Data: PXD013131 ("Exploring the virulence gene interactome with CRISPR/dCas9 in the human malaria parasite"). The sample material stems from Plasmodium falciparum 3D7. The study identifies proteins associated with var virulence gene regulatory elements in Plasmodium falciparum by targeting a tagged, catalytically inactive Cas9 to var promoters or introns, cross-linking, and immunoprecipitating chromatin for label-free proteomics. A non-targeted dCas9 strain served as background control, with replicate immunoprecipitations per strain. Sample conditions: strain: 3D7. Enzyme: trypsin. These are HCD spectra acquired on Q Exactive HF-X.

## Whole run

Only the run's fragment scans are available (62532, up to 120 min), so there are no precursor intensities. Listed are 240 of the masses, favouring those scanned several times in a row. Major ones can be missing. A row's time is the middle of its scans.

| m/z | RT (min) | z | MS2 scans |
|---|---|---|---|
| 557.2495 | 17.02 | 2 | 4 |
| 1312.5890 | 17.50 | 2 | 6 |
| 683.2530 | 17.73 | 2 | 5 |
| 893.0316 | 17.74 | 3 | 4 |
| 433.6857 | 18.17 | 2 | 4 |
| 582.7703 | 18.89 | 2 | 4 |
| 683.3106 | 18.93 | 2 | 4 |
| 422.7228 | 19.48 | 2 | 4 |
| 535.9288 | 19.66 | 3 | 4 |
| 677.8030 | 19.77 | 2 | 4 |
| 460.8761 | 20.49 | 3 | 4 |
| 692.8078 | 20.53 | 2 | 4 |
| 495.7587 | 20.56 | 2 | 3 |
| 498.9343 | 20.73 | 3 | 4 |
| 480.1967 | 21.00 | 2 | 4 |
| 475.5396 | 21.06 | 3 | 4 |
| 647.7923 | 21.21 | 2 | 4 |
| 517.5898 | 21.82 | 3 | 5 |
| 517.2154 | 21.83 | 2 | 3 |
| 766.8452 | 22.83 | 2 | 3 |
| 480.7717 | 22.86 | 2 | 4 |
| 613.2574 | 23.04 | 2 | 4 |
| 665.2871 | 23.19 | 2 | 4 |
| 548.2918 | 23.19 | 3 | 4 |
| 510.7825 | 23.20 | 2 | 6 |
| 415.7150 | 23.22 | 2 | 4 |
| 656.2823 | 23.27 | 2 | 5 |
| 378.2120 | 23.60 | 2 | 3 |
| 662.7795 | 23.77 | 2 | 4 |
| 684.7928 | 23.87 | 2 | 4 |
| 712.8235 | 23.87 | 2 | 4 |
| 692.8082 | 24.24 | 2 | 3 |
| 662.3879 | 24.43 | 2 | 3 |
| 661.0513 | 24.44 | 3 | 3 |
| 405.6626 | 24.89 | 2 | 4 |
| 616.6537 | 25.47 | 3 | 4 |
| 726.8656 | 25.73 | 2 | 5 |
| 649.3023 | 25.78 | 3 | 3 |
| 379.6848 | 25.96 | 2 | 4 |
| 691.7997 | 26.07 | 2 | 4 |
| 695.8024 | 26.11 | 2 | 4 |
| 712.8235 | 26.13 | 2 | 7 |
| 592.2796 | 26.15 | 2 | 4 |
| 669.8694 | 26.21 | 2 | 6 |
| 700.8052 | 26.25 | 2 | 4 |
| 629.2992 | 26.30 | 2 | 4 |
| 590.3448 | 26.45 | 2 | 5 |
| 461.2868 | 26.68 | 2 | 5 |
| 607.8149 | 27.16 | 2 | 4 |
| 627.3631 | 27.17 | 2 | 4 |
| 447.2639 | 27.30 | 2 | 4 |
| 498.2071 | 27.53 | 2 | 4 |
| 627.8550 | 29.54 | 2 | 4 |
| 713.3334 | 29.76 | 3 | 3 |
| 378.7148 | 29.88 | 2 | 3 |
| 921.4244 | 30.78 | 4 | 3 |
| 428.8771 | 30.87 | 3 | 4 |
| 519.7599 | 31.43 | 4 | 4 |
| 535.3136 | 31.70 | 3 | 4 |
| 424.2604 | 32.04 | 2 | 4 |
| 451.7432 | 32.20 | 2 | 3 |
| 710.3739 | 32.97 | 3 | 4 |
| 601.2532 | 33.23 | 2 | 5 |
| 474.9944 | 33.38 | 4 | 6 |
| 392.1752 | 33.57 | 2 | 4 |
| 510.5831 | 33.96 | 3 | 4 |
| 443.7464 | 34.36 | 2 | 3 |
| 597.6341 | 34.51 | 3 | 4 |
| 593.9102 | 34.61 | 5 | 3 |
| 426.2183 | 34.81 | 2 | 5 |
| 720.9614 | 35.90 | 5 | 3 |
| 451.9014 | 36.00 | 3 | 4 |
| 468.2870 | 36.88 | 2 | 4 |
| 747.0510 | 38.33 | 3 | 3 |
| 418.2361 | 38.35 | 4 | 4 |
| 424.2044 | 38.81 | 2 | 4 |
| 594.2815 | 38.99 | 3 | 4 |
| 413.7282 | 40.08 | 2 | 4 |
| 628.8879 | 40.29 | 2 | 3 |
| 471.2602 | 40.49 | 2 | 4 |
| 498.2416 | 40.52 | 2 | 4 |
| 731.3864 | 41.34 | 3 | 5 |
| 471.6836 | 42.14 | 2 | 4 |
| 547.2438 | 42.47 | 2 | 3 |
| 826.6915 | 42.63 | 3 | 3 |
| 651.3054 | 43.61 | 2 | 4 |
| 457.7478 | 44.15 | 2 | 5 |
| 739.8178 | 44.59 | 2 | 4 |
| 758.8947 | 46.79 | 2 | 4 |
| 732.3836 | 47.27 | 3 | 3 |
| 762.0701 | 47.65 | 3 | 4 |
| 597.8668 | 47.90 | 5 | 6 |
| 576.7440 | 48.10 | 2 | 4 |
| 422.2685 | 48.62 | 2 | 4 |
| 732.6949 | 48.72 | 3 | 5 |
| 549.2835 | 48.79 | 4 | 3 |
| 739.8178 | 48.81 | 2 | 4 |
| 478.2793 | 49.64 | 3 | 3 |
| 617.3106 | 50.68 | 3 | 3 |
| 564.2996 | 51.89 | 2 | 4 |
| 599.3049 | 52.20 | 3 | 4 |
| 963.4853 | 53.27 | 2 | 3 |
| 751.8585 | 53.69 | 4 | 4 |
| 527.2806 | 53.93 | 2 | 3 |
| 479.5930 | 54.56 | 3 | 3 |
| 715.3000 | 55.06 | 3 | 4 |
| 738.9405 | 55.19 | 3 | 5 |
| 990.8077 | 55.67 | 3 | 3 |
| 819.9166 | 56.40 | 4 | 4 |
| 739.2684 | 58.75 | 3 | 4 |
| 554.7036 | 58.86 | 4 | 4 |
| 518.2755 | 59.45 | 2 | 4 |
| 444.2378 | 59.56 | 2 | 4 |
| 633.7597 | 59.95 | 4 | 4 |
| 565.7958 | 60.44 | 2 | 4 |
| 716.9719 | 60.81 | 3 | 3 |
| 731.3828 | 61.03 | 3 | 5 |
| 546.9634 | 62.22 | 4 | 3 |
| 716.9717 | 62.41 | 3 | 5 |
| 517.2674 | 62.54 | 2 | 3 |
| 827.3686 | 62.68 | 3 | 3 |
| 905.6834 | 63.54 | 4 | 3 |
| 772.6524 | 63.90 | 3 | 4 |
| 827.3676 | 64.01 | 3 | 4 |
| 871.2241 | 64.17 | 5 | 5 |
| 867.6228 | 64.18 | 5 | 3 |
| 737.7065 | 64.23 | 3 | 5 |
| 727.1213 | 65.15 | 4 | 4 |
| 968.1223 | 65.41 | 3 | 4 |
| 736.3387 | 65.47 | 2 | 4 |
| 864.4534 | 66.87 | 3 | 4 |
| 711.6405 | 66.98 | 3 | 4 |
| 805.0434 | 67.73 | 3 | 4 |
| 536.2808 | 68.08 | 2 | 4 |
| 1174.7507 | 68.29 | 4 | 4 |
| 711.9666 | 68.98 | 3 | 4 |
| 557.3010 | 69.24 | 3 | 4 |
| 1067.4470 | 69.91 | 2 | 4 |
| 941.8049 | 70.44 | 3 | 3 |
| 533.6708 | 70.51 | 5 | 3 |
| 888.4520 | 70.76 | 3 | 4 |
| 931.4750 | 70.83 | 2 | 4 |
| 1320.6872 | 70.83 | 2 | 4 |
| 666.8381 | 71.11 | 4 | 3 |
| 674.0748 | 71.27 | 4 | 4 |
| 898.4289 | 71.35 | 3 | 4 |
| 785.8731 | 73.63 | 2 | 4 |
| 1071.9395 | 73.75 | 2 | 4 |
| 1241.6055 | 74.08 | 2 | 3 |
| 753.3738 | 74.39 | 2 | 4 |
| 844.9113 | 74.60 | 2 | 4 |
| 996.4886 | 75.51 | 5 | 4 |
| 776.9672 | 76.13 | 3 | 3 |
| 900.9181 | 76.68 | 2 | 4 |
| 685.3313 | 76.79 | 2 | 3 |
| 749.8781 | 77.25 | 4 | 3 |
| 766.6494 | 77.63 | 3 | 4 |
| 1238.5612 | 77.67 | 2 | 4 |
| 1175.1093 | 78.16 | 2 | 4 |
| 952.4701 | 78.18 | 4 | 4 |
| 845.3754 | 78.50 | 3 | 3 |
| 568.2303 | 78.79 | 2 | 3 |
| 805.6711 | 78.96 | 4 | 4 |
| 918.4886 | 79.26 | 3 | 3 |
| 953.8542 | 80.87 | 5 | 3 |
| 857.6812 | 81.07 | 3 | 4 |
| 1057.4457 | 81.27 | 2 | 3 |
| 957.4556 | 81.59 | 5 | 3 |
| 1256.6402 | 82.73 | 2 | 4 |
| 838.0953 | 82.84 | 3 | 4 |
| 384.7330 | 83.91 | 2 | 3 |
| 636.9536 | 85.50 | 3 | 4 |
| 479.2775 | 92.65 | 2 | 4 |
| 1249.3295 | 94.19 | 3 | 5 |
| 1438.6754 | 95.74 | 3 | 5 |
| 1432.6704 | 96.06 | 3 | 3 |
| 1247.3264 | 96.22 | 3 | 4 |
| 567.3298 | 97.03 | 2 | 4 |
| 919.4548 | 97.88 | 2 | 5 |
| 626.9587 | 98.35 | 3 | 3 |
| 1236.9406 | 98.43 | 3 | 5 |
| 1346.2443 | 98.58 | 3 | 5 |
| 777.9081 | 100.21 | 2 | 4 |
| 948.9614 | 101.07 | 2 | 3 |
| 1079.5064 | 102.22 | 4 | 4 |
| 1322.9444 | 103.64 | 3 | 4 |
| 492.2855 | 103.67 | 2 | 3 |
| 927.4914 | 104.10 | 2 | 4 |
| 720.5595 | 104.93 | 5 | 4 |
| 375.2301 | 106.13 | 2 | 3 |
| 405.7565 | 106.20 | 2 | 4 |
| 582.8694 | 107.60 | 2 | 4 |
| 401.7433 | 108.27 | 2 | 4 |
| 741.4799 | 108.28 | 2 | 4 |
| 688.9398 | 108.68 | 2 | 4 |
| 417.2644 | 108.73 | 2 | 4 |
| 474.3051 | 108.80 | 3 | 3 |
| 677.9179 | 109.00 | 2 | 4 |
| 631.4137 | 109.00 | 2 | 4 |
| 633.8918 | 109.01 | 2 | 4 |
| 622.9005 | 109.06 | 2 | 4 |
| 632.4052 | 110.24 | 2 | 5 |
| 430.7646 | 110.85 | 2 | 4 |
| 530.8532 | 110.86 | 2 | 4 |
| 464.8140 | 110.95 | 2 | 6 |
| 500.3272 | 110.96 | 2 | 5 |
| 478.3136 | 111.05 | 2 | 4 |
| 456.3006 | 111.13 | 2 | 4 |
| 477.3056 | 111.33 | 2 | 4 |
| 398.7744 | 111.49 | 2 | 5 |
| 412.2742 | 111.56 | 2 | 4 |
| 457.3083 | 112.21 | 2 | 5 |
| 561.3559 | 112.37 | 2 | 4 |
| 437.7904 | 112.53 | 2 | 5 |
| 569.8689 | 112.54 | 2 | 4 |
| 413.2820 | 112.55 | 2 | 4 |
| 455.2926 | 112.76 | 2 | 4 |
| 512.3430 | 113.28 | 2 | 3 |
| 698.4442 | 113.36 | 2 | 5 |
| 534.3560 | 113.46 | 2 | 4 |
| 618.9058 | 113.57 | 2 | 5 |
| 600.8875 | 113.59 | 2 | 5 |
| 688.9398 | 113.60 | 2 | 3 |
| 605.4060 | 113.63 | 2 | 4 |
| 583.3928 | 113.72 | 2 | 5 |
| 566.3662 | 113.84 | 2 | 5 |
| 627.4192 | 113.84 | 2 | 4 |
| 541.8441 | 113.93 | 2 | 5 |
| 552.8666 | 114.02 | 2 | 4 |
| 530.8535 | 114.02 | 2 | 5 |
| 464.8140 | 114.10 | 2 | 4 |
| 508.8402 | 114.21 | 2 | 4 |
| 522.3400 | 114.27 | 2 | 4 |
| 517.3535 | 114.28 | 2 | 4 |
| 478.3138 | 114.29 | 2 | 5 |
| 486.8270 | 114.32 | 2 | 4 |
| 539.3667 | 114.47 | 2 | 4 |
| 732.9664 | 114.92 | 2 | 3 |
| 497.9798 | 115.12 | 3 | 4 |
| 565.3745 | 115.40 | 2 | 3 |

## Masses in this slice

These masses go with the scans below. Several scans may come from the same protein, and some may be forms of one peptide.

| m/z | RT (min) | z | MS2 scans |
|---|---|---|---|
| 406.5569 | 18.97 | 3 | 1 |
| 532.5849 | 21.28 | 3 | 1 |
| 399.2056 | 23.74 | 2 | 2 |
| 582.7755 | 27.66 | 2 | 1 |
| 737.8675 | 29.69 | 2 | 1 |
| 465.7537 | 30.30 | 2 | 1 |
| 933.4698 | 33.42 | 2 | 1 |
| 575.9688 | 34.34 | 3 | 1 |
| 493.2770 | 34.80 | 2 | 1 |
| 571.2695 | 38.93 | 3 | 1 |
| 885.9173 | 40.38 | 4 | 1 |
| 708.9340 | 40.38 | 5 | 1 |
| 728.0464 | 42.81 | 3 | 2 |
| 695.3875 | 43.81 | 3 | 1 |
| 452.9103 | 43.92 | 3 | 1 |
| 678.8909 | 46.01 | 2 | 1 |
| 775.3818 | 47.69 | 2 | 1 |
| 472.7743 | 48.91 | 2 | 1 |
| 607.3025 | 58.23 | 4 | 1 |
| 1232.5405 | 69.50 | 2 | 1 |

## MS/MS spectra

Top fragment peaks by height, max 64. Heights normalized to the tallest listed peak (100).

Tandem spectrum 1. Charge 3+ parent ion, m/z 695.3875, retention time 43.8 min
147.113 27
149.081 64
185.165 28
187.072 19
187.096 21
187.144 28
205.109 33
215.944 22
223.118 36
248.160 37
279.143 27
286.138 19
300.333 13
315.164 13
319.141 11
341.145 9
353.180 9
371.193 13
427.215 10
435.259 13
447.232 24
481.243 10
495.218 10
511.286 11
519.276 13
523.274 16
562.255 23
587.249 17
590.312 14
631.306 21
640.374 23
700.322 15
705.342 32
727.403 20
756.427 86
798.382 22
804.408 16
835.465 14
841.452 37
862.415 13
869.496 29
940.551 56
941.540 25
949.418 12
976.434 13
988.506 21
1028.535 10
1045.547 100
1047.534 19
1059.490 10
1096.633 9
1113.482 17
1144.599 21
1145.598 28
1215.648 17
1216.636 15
Fragment matches:
m/z 147.11: y1
m/z 248.16: y2
m/z 640.37: y6
m/z 727.40: y7
m/z 841.45: y8
m/z 988.51: y9
m/z 1045.55: y10
m/z 523.27: y10(2+)
m/z 1144.60: y11
m/z 1215.65: y12
m/z 756.43: b8
m/z 869.50: b9
m/z 435.26: b9(2+)
m/z 940.55: b10
m/z 1096.63: b12
m/z 1028.54: y10-17
m/z 319.14: internal GFN
m/z 511.29: internal PATGIA
m/z 1145.60: y11 isotope
Best match: STIKPATGIAVGFNSGHVVTK [confident]
From: 60S ribosomal protein L36 (PF3D7_1109900, Q8I713)

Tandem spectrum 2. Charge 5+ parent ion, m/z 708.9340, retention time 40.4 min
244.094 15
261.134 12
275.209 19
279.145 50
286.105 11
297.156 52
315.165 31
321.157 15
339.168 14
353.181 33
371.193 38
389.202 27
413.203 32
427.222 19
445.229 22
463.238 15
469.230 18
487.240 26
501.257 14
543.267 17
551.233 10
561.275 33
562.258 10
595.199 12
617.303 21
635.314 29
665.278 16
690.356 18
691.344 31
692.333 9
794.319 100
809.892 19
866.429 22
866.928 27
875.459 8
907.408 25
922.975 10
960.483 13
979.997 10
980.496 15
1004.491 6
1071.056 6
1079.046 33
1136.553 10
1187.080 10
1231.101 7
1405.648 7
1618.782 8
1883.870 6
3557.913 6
Fragment matches:
m/z 275.21: y2
m/z 1405.65: y12
m/z 469.23: y12(3+)
m/z 1618.78: y14
m/z 809.89: y14(2+)
m/z 866.43: y15(2+)
m/z 922.98: y16(2+)
m/z 980.00: y17(2+)
m/z 1079.05: y19(2+)
m/z 1136.55: y20(2+)
m/z 1187.08: y21(2+)
m/z 551.23: b5
m/z 665.28: b6
m/z 794.32: b7
m/z 907.41: b8
m/z 866.93: y15(2+) isotope
m/z 980.50: y17(2+) isotope
Best match: NAHNNNEISSSTDPTNIINVNDKDNENSVDKK [probable]
From: Glutamic acid-rich protein GARP (PF3D7_0113000, Q9U0N1)

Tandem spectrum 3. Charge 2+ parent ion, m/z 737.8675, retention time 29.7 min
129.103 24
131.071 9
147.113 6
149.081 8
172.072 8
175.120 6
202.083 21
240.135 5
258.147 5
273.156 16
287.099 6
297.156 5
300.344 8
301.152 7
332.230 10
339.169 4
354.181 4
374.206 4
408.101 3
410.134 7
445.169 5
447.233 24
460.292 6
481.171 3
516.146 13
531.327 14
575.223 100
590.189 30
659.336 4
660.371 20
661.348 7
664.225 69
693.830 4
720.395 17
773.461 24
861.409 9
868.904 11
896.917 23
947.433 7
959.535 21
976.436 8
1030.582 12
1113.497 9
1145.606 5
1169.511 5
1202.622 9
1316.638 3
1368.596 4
Fragment matches:
m/z 147.11: y1
m/z 332.23: y3
m/z 460.29: y4
m/z 531.33: y5
m/z 660.37: y6
m/z 773.46: y7
m/z 959.54: y8
m/z 1030.58: y9
m/z 1145.61: y10
m/z 1202.62: y11
m/z 445.17: b5
m/z 129.10: y1-18
m/z 287.10: internal NGD
Best match: ASNGDAWIEAQGKK [confident]
From: Heat shock protein 70 (PF3D7_1134000, Q8II24)

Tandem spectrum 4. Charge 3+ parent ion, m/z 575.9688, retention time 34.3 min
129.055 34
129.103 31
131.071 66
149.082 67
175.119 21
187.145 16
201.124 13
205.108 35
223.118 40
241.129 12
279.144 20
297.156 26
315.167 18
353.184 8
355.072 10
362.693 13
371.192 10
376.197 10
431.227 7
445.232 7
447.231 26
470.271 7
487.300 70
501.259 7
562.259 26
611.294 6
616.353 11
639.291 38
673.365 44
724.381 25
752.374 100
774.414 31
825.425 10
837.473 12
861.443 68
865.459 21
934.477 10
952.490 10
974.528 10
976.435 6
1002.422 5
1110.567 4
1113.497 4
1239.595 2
Fragment matches:
m/z 175.12: y1
m/z 487.30: y4
m/z 673.37: y6
m/z 774.41: y7
m/z 861.44: y8
m/z 431.23: y8(2+)
m/z 974.53: y9
m/z 639.29: b5
m/z 752.37: b6
m/z 865.46: b7
m/z 952.49: b8
m/z 1110.57: b10
m/z 1239.60: b11
m/z 470.27: y4-17
m/z 934.48: b8-18
m/z 611.29: a5
m/z 724.38: a6
m/z 201.12: internal IS
Best match: FRDGYLISTGEPSKR [confident]
From: 40S ribosomal protein S3 (PF3D7_1465900, Q8IKH8)

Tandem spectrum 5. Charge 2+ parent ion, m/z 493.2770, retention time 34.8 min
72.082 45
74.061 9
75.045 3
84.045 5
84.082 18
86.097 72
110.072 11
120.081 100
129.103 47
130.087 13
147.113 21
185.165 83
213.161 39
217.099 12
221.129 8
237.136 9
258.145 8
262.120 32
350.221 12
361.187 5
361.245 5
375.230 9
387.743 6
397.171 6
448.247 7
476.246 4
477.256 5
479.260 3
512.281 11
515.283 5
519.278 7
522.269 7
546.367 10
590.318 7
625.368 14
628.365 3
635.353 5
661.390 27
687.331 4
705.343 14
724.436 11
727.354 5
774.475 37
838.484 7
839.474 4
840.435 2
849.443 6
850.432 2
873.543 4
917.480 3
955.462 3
Fragment matches:
m/z 147.11: y1
m/z 375.23: y3
m/z 512.28: y4
m/z 625.37: y5
m/z 724.44: y6
m/z 838.48: y7
m/z 262.12: b2
m/z 361.19: b3
m/z 129.10: y1-18
m/z 130.09: y1-17
m/z 258.15: y2-18
m/z 185.17: internal VL-28
m/z 213.16: internal VL
m/z 237.14: internal HV
m/z 350.22: internal VLH
m/z 479.26: internal LHVE
m/z 72.08: Imm-V
m/z 84.05: Imm-E-18
m/z 84.08: Imm-K-17
m/z 86.10: Imm-L/I
m/z 110.07: Imm-H
m/z 120.08: Imm-F
Best match: FNVLHVEK [confident]
From: 40S ribosomal protein S11, putative (PF3D7_0317600, O77381)

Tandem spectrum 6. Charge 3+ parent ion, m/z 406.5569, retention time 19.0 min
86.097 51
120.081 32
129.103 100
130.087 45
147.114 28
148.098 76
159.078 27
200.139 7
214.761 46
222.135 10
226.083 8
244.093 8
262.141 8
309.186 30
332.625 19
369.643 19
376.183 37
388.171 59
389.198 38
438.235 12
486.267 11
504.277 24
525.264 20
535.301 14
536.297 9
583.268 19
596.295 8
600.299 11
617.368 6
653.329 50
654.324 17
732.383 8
Fragment matches:
m/z 147.11: y1
m/z 262.14: y2
m/z 376.18: y3
m/z 504.28: y4
m/z 617.37: y5
m/z 309.19: y5(2+)
m/z 732.38: y6
m/z 600.30: b5
m/z 129.10: y1-18
m/z 130.09: y1-17
m/z 486.27: y4-18
m/z 583.27: b5-17
m/z 86.10: Imm-L/I
Best match: KENIDLKNDK with an M+1 precursor [confident]
From: Heat shock protein 70 (PF3D7_1134000, Q8II24)

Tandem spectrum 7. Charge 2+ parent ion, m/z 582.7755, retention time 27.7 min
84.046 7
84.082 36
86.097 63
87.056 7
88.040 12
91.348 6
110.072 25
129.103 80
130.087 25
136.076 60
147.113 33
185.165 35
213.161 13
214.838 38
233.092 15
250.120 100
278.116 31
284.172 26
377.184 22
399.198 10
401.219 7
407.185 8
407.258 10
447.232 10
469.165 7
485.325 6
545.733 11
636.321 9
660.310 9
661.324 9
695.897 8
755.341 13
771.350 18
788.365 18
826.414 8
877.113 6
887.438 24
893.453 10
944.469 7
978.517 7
Fragment matches:
m/z 147.11: y1
m/z 284.17: y2
m/z 399.20: y3
m/z 660.31: y5
m/z 788.37: y6
m/z 887.44: y7
m/z 278.12: b2
m/z 377.18: b3
m/z 129.10: y1-18
m/z 130.09: y1-17
m/z 771.35: y6-17
m/z 87.06: a1
m/z 250.12: a2
m/z 84.05: Imm-Q-17
m/z 84.08: Imm-K-17
m/z 88.04: Imm-D
m/z 110.07: Imm-H
m/z 136.08: Imm-Y
Best match: NYVQNFDHK [confident]
From: Rhoptry protein, putative (PF3D7_0721400, Q8IBN7)

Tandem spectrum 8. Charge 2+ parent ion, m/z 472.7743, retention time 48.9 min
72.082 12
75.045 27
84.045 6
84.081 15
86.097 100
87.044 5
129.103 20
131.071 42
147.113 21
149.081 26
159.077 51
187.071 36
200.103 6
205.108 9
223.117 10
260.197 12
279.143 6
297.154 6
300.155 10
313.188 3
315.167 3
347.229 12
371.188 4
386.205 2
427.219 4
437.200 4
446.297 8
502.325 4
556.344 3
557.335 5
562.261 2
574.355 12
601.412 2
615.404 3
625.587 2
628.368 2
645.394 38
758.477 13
Fragment matches:
m/z 147.11: y1
m/z 260.20: y2
m/z 347.23: y3
m/z 446.30: y4
m/z 574.36: y5
m/z 645.39: y6
m/z 758.48: y7
m/z 187.07: b2
m/z 300.16: b3
m/z 129.10: y1-18
m/z 556.34: y5-18
m/z 628.37: y6-17
m/z 159.08: a2
m/z 200.10: internal AQ
m/z 297.15: internal QVS-18
m/z 313.19: internal LAQ
m/z 315.17: internal QVS
m/z 386.21: internal AQVS
m/z 72.08: Imm-V
m/z 84.05: Imm-Q-17
m/z 84.08: Imm-K-17
m/z 86.10: Imm-L/I
Best match: DALAQVSLK [confident]
From: 60S ribosomal protein L3 (PF3D7_1027800, Q8IJC6)

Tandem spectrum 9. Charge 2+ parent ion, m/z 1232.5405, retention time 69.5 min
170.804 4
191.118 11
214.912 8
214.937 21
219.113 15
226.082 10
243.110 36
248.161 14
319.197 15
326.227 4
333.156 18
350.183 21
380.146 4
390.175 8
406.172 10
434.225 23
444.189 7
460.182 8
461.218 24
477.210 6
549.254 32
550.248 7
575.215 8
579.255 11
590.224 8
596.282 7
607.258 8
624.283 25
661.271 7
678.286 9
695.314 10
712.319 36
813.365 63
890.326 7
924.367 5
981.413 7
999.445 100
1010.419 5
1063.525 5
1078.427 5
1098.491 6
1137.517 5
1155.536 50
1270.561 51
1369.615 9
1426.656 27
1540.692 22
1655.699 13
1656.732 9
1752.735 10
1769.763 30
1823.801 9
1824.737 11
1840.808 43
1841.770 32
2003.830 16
Fragment matches:
m/z 248.16: y2
m/z 319.20: y3
m/z 434.23: y4
m/z 549.25: y5
m/z 712.32: y6
m/z 813.37: y7
m/z 999.45: y8
m/z 1098.49: y9
m/z 1155.54: y10
m/z 1270.56: y11
m/z 1369.62: y12
m/z 1426.66: y13
m/z 1540.69: y14
m/z 1655.70: y15
m/z 1769.76: y16
m/z 1840.81: y17
m/z 2003.83: y18
m/z 219.11: b2
m/z 333.16: b3
m/z 461.22: b4
m/z 624.28: b5
m/z 695.31: b6
m/z 924.37: b8
m/z 1752.74: b16
m/z 981.41: y8-18
m/z 1137.52: y10-18
m/z 1823.80: y17-17
m/z 444.19: b4-17
m/z 607.26: b5-17
m/z 678.29: b6-17
m/z 1078.43: b10-17
m/z 191.12: a2
m/z 596.28: a5
m/z 243.11: internal NQ
m/z 380.15: internal TYD
m/z 390.18: internal FNQ
m/z 406.17: internal NQY
m/z 477.21: internal NQYA
Best match: AFNQYANDNGVDGVWTYDDATK [likely]

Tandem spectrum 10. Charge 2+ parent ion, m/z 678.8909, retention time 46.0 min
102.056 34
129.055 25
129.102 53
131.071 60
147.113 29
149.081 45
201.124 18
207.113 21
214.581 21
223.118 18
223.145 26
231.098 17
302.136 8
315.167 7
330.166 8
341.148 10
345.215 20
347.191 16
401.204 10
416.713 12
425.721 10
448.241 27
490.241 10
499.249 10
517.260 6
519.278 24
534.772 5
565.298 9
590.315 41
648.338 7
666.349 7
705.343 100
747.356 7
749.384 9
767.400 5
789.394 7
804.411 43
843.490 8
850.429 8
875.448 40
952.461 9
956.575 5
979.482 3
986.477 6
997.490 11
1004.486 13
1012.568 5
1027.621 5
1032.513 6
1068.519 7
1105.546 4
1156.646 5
Fragment matches:
m/z 147.11: y1
m/z 345.22: y3
m/z 843.49: y7
m/z 956.58: y8
m/z 1027.62: y9
m/z 1156.65: y10
m/z 201.12: b2
m/z 330.17: b3
m/z 401.20: b4
m/z 1012.57: b9
m/z 129.10: y1-18
m/z 102.06: Imm-E
Best match: SLEALKELQPTK [probable]
From: P-type Ca(2+) transporter (PF3D7_0106300, Q76NN8)

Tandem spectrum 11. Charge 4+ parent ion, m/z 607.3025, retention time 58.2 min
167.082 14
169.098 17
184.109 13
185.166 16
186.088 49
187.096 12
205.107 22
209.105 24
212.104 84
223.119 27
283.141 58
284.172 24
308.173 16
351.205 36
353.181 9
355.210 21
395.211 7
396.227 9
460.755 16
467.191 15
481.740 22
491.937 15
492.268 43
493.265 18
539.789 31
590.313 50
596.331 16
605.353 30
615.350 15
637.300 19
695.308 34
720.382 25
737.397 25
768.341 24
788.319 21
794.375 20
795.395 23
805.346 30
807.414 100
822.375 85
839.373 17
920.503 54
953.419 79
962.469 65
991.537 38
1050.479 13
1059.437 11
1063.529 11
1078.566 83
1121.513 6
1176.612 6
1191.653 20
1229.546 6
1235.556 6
Fragment matches:
m/z 991.54: y8
m/z 1078.57: y9
m/z 539.79: y9(2+)
m/z 1191.65: y10
m/z 596.33: y10(2+)
Best match: FLEELNNM[Oxidation]NNISFDIINEIK [possible]
From: Translation initiation factor SUI1, putative (PF3D7_0907600, Q8I375), if the peptide is right

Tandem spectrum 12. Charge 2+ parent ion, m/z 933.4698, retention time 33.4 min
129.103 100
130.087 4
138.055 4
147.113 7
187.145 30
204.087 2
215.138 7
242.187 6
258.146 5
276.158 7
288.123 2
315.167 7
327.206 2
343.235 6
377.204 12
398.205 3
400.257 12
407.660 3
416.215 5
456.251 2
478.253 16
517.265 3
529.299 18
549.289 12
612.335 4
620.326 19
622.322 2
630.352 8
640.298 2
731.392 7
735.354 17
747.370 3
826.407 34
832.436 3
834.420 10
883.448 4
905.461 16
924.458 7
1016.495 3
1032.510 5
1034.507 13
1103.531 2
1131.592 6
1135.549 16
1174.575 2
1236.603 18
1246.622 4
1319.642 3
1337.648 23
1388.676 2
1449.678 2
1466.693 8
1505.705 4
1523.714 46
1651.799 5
Fragment matches:
m/z 147.11: y1
m/z 276.16: y2
m/z 377.20: y3
m/z 478.25: y4
m/z 549.29: y5
m/z 620.33: y6
m/z 735.35: y7
m/z 834.42: y8
m/z 905.46: y9
m/z 1034.51: y10
m/z 1135.55: y11
m/z 1236.60: y12
m/z 1337.65: y13
m/z 1466.69: y14
m/z 1523.71: y15
m/z 1651.80: y16
m/z 826.41: y16(2+)
m/z 215.14: b2
m/z 343.24: b3
m/z 400.26: b4
m/z 529.30: b5
m/z 630.35: b6
m/z 731.39: b7
m/z 832.44: b8
m/z 1131.59: b11
m/z 1246.62: b12
m/z 129.10: y1-18
m/z 130.09: y1-17
m/z 258.15: y2-18
m/z 1016.50: y10-18
m/z 1319.64: y13-18
m/z 1449.68: y14-17
m/z 1505.71: y15-18
m/z 612.34: b6-18
m/z 187.15: a2
m/z 924.46: p-18(2+)
m/z 242.19: internal LK
m/z 315.17: internal KGE
m/z 416.22: internal KGET
Best match: TLKGETTTEAVDAATTEK [likely]

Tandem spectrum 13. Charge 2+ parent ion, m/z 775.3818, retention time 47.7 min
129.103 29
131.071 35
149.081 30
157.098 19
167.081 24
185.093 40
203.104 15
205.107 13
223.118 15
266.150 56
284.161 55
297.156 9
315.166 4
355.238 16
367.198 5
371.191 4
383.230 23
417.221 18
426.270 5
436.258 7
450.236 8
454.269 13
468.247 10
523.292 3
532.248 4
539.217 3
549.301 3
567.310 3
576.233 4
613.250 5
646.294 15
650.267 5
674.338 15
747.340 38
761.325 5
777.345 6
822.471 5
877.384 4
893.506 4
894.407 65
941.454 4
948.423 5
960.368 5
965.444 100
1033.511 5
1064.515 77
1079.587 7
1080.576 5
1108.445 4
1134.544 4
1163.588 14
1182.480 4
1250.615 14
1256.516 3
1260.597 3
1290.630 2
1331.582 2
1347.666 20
Fragment matches:
m/z 417.22: y3
m/z 532.25: y4
m/z 646.29: y5
m/z 747.34: y6
m/z 894.41: y7
m/z 965.44: y8
m/z 1064.52: y9
m/z 1163.59: y10
m/z 1250.62: y11
m/z 1347.67: y12
m/z 674.34: y12(2+)
m/z 203.10: b2
m/z 877.38: y7-17
m/z 948.42: y8-17
m/z 185.09: b2-18
m/z 468.25: b5-18
m/z 567.31: b6-18
m/z 266.15: internal PSV-18
m/z 284.16: internal PSV
m/z 383.23: internal PSVV
m/z 454.27: internal PSVVA
Best match: TTPSVVAFTNDNQR [confident]
From: Heat shock protein 70 (PF3D7_1134000, Q8II24)

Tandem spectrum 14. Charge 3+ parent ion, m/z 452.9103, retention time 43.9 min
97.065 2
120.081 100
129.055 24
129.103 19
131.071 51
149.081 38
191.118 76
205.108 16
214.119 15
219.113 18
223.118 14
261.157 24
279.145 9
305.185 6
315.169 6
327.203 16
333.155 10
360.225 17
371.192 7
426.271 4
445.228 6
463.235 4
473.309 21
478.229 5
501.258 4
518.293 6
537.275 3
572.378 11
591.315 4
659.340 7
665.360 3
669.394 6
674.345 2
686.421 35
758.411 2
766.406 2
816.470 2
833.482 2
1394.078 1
Fragment matches:
m/z 305.19: y3
m/z 518.29: y5
m/z 665.36: y6
m/z 766.41: y7
m/z 315.17: b3
m/z 478.23: b4
m/z 591.32: b5
m/z 129.10: y1-18
m/z 501.26: y5-17
m/z 149.08: b3-18(2+)
m/z 674.35: b6-18
m/z 120.08: Imm-F
Best match: KEGYITFNVTGK [confident]
From: Rhoptry protein, putative (PF3D7_0721400, Q8IBN7)
Apparently also in the isolation window: AFNVLVNK (2+, m/z 452.77): b2 219.11, y2 261.16, b3 333.16, y3 360.23, y4 473.31, y5 572.38, y6 686.42, y7 833.48

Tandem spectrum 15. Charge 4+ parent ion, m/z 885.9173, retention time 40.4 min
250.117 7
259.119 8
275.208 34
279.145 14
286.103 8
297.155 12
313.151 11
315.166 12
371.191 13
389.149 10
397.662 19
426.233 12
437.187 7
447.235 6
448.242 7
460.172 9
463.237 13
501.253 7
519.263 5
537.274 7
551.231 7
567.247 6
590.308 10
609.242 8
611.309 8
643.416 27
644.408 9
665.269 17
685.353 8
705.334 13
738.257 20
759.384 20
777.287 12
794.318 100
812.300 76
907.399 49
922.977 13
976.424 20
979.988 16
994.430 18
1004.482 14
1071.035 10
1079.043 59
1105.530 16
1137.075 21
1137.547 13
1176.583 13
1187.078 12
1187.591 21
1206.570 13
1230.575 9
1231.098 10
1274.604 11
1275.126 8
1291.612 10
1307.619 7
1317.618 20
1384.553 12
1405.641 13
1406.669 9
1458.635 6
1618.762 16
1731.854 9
Same neutral mass as scan 2, in a different charge state and at about the same time. The peaks in common include that scan's b8, y2, y12, y14, y16(2+), y17(2+), y19(2+) and y21(2+).
Fragment matches:
m/z 275.21: y2
m/z 1176.58: y10
m/z 1291.61: y11
m/z 1405.64: y12
m/z 1618.76: y14
m/z 1731.85: y15
m/z 922.98: y16(2+)
m/z 979.99: y17(2+)
m/z 1079.04: y19(2+)
m/z 1187.08: y21(2+)
m/z 1230.58: y22(2+)
m/z 1317.62: y24(2+)
m/z 437.19: b4
m/z 551.23: b5
m/z 665.27: b6
m/z 794.32: b7
m/z 397.66: b7(2+)
m/z 907.40: b8
m/z 994.43: b9
m/z 1384.55: b13
m/z 1274.60: y11-17
m/z 777.29: b7-17
m/z 389.15: b7-17(2+)
m/z 976.42: b9-18
m/z 313.15: internal PTN
m/z 426.23: internal PTNI
Best match: NAHNNNEISSSTDPTNIINVNDKDNENSVDKK [confident]
From: Glutamic acid-rich protein GARP (PF3D7_0113000, Q9U0N1)

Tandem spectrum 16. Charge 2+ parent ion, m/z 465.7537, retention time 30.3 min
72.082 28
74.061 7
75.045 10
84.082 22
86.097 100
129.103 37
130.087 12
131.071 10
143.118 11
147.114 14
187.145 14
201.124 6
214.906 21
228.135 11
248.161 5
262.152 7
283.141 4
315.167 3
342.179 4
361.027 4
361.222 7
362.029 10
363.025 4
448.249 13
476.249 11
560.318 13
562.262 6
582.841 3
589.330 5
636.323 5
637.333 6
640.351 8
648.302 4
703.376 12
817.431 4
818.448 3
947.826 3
Fragment matches:
m/z 262.15: y2
m/z 361.22: y3
m/z 476.25: y4
m/z 589.33: y5
m/z 703.38: y6
m/z 817.43: y7
m/z 228.14: b2
m/z 342.18: b3
m/z 72.08: Imm-V
m/z 86.10: Imm-L/I
Best match: LNNLDVSR [confident]
From: Protein YOP1, putative (PF3D7_0316700, O77388)

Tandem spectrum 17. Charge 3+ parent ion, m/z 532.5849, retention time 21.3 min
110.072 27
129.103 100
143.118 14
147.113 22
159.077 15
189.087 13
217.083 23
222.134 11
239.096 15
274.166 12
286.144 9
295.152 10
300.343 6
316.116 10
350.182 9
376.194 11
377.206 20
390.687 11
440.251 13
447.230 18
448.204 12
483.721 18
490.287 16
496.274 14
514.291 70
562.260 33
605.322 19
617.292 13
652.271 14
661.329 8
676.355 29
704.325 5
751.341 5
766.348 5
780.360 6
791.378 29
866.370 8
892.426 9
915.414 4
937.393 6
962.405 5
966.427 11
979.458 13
Fragment matches:
m/z 147.11: y1
m/z 377.21: y3
m/z 490.29: y4
m/z 605.32: y5
m/z 676.36: y6
m/z 791.38: y7
m/z 892.43: y8
m/z 979.46: y9
m/z 217.08: b2
m/z 617.29: b6
m/z 704.33: b7
m/z 129.10: y1-18
m/z 189.09: a2
Best match: TDKNSASTDADITEK [confident]
From: 60S ribosomal protein L3 (PF3D7_1027800, Q8IJC6)

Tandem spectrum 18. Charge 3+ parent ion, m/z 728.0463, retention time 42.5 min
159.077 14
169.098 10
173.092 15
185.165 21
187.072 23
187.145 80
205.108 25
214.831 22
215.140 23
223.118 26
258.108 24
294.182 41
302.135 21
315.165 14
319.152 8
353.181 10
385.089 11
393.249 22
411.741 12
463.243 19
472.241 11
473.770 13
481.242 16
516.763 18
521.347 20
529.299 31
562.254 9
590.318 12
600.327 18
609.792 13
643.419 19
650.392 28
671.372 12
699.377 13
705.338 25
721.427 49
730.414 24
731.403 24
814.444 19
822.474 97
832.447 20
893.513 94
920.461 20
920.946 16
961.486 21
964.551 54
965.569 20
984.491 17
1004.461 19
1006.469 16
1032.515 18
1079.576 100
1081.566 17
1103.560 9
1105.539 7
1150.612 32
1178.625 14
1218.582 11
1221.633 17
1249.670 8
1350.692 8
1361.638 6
Fragment matches:
m/z 294.18: y2
m/z 393.25: y3
m/z 521.35: y4
m/z 650.39: y5
m/z 721.43: y6
m/z 822.47: y7
m/z 411.74: y7(2+)
m/z 893.51: y8
m/z 964.55: y9
m/z 1079.58: y10
m/z 1150.61: y11
m/z 1350.69: y13
m/z 920.46: y18(2+)
m/z 984.49: y19(2+)
m/z 215.14: b2
m/z 529.30: b5
m/z 731.40: b7
m/z 832.45: b8
m/z 961.49: b9
m/z 481.24: b9(2+)
m/z 1032.52: b10
m/z 516.76: b10(2+)
m/z 1103.56: b11
m/z 1218.58: b12
m/z 609.79: b12(2+)
m/z 473.77: y9-18(2+)
m/z 472.24: b9-18(2+)
m/z 187.15: a2
m/z 159.08: internal GE-28
m/z 173.09: internal AT
m/z 187.07: internal GE
m/z 258.11: internal AAD
m/z 302.14: internal TEA
m/z 315.17: internal KGE
Best match: TLKGETTTEAADAATAEKVFK [likely]

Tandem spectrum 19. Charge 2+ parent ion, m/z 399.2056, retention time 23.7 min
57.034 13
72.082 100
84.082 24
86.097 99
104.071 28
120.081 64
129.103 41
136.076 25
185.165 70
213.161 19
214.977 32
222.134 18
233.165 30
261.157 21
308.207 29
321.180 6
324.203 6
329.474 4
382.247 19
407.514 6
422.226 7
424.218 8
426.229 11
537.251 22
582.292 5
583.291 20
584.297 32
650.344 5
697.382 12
Fragment matches:
m/z 321.18: y3
m/z 422.23: y4
m/z 537.25: y5
m/z 650.34: y6
m/z 261.16: b2
m/z 129.10: y1-18
m/z 233.17: a2
m/z 84.08: Imm-K-17
m/z 86.10: Imm-L/I
m/z 120.08: Imm-F
Best match: FIDTSSK [confident]
From: 60S ribosomal protein L3 (PF3D7_1027800, Q8IJC6)

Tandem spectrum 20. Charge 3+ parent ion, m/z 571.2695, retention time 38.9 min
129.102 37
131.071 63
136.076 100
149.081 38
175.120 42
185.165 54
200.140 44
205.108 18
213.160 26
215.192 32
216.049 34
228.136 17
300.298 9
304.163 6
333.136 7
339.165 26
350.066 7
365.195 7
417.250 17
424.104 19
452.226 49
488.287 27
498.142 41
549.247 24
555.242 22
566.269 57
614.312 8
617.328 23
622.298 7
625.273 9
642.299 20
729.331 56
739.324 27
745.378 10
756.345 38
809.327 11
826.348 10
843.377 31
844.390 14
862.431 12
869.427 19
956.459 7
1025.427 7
Fragment matches:
m/z 175.12: y1
m/z 452.23: y3
m/z 566.27: y4
m/z 729.33: y5
m/z 843.38: y6
m/z 956.46: y7
m/z 228.14: b2
m/z 642.30: b5
m/z 756.35: b6
m/z 869.43: b7
m/z 549.25: y4-17
m/z 826.35: y6-17
m/z 625.27: b5-17
m/z 739.32: b6-17
m/z 200.14: a2
m/z 365.20: internal LNH
m/z 136.08: Imm-Y
Best match: NLNHYNLNYNYNR [confident]
From: Uncharacterized protein (PF3D7_1036900, A0A143ZYL5)

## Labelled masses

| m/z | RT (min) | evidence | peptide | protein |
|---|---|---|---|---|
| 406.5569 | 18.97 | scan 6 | KENIDLKNDK with an M+1 precursor | Heat shock protein 70 (Q8II24) |
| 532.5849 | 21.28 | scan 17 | TDKNSASTDADITEK | 60S ribosomal protein L3 (Q8IJC6) |
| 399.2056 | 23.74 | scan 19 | FIDTSSK | 60S ribosomal protein L3 (Q8IJC6) |
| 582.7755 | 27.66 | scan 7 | NYVQNFDHK | Rhoptry protein, putative (Q8IBN7) |
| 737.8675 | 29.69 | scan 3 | ASNGDAWIEAQGKK | Heat shock protein 70 (Q8II24) |
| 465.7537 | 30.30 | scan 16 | LNNLDVSR | Protein YOP1, putative (O77388) |
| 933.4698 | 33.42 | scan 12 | TLKGETTTEAVDAATTEK (uncertain) | - |
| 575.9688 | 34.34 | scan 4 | FRDGYLISTGEPSKR | 40S ribosomal protein S3 (Q8IKH8) |
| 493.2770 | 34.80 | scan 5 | FNVLHVEK | 40S ribosomal protein S11, putative (O77381) |
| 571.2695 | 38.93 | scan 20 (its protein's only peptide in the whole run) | NLNHYNLNYNYNR | Uncharacterized protein (A0A143ZYL5) (rests on one peptide) |
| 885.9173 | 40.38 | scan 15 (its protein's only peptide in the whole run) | NAHNNNEISSSTDPTNIINVNDKDNENSVDKK | Glutamic acid-rich protein GARP (Q9U0N1) (rests on one peptide) |
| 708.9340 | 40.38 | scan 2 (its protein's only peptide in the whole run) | NAHNNNEISSSTDPTNIINVNDKDNENSVDKK | Glutamic acid-rich protein GARP (Q9U0N1) (rests on one peptide) |
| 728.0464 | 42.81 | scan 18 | TLKGETTTEAADAATAEKVFK (uncertain) | - |
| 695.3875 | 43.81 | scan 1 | STIKPATGIAVGFNSGHVVTK | 60S ribosomal protein L36 (Q8I713) |
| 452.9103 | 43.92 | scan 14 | KEGYITFNVTGK | Rhoptry protein, putative (Q8IBN7) |
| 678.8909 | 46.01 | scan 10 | SLEALKELQPTK | P-type Ca(2+) transporter (Q76NN8) |
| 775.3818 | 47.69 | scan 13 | TTPSVVAFTNDNQR | Heat shock protein 70 (Q8II24) |
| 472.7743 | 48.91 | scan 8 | DALAQVSLK | 60S ribosomal protein L3 (Q8IJC6) |
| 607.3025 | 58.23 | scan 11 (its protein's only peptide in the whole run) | FLEELNNM[Oxidation]NNISFDIINEIK (uncertain) | Translation initiation factor SUI1, putative (Q8I375), if the peptide is right (rests on one peptide) |
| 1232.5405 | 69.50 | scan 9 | AFNQYANDNGVDGVWTYDDATK (uncertain) | - |

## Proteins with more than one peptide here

- Scans 3, 6 and 13: 3 peptides of Heat shock protein 70 (PF3D7_1134000, Q8II24). These scans cover residues 74-87, 135-148 and 281-290 of its 663 residues.
- Scans 7 and 14: 2 peptides of Rhoptry protein, putative (PF3D7_0721400, Q8IBN7). These scans cover residues 11-19 and 192-203 of its 214 residues.
- Scans 8, 17 and 19: 3 peptides of 60S ribosomal protein L3 (PF3D7_1027800, Q8IJC6). These scans cover residues 286-300 and 346-361 of its 386 residues.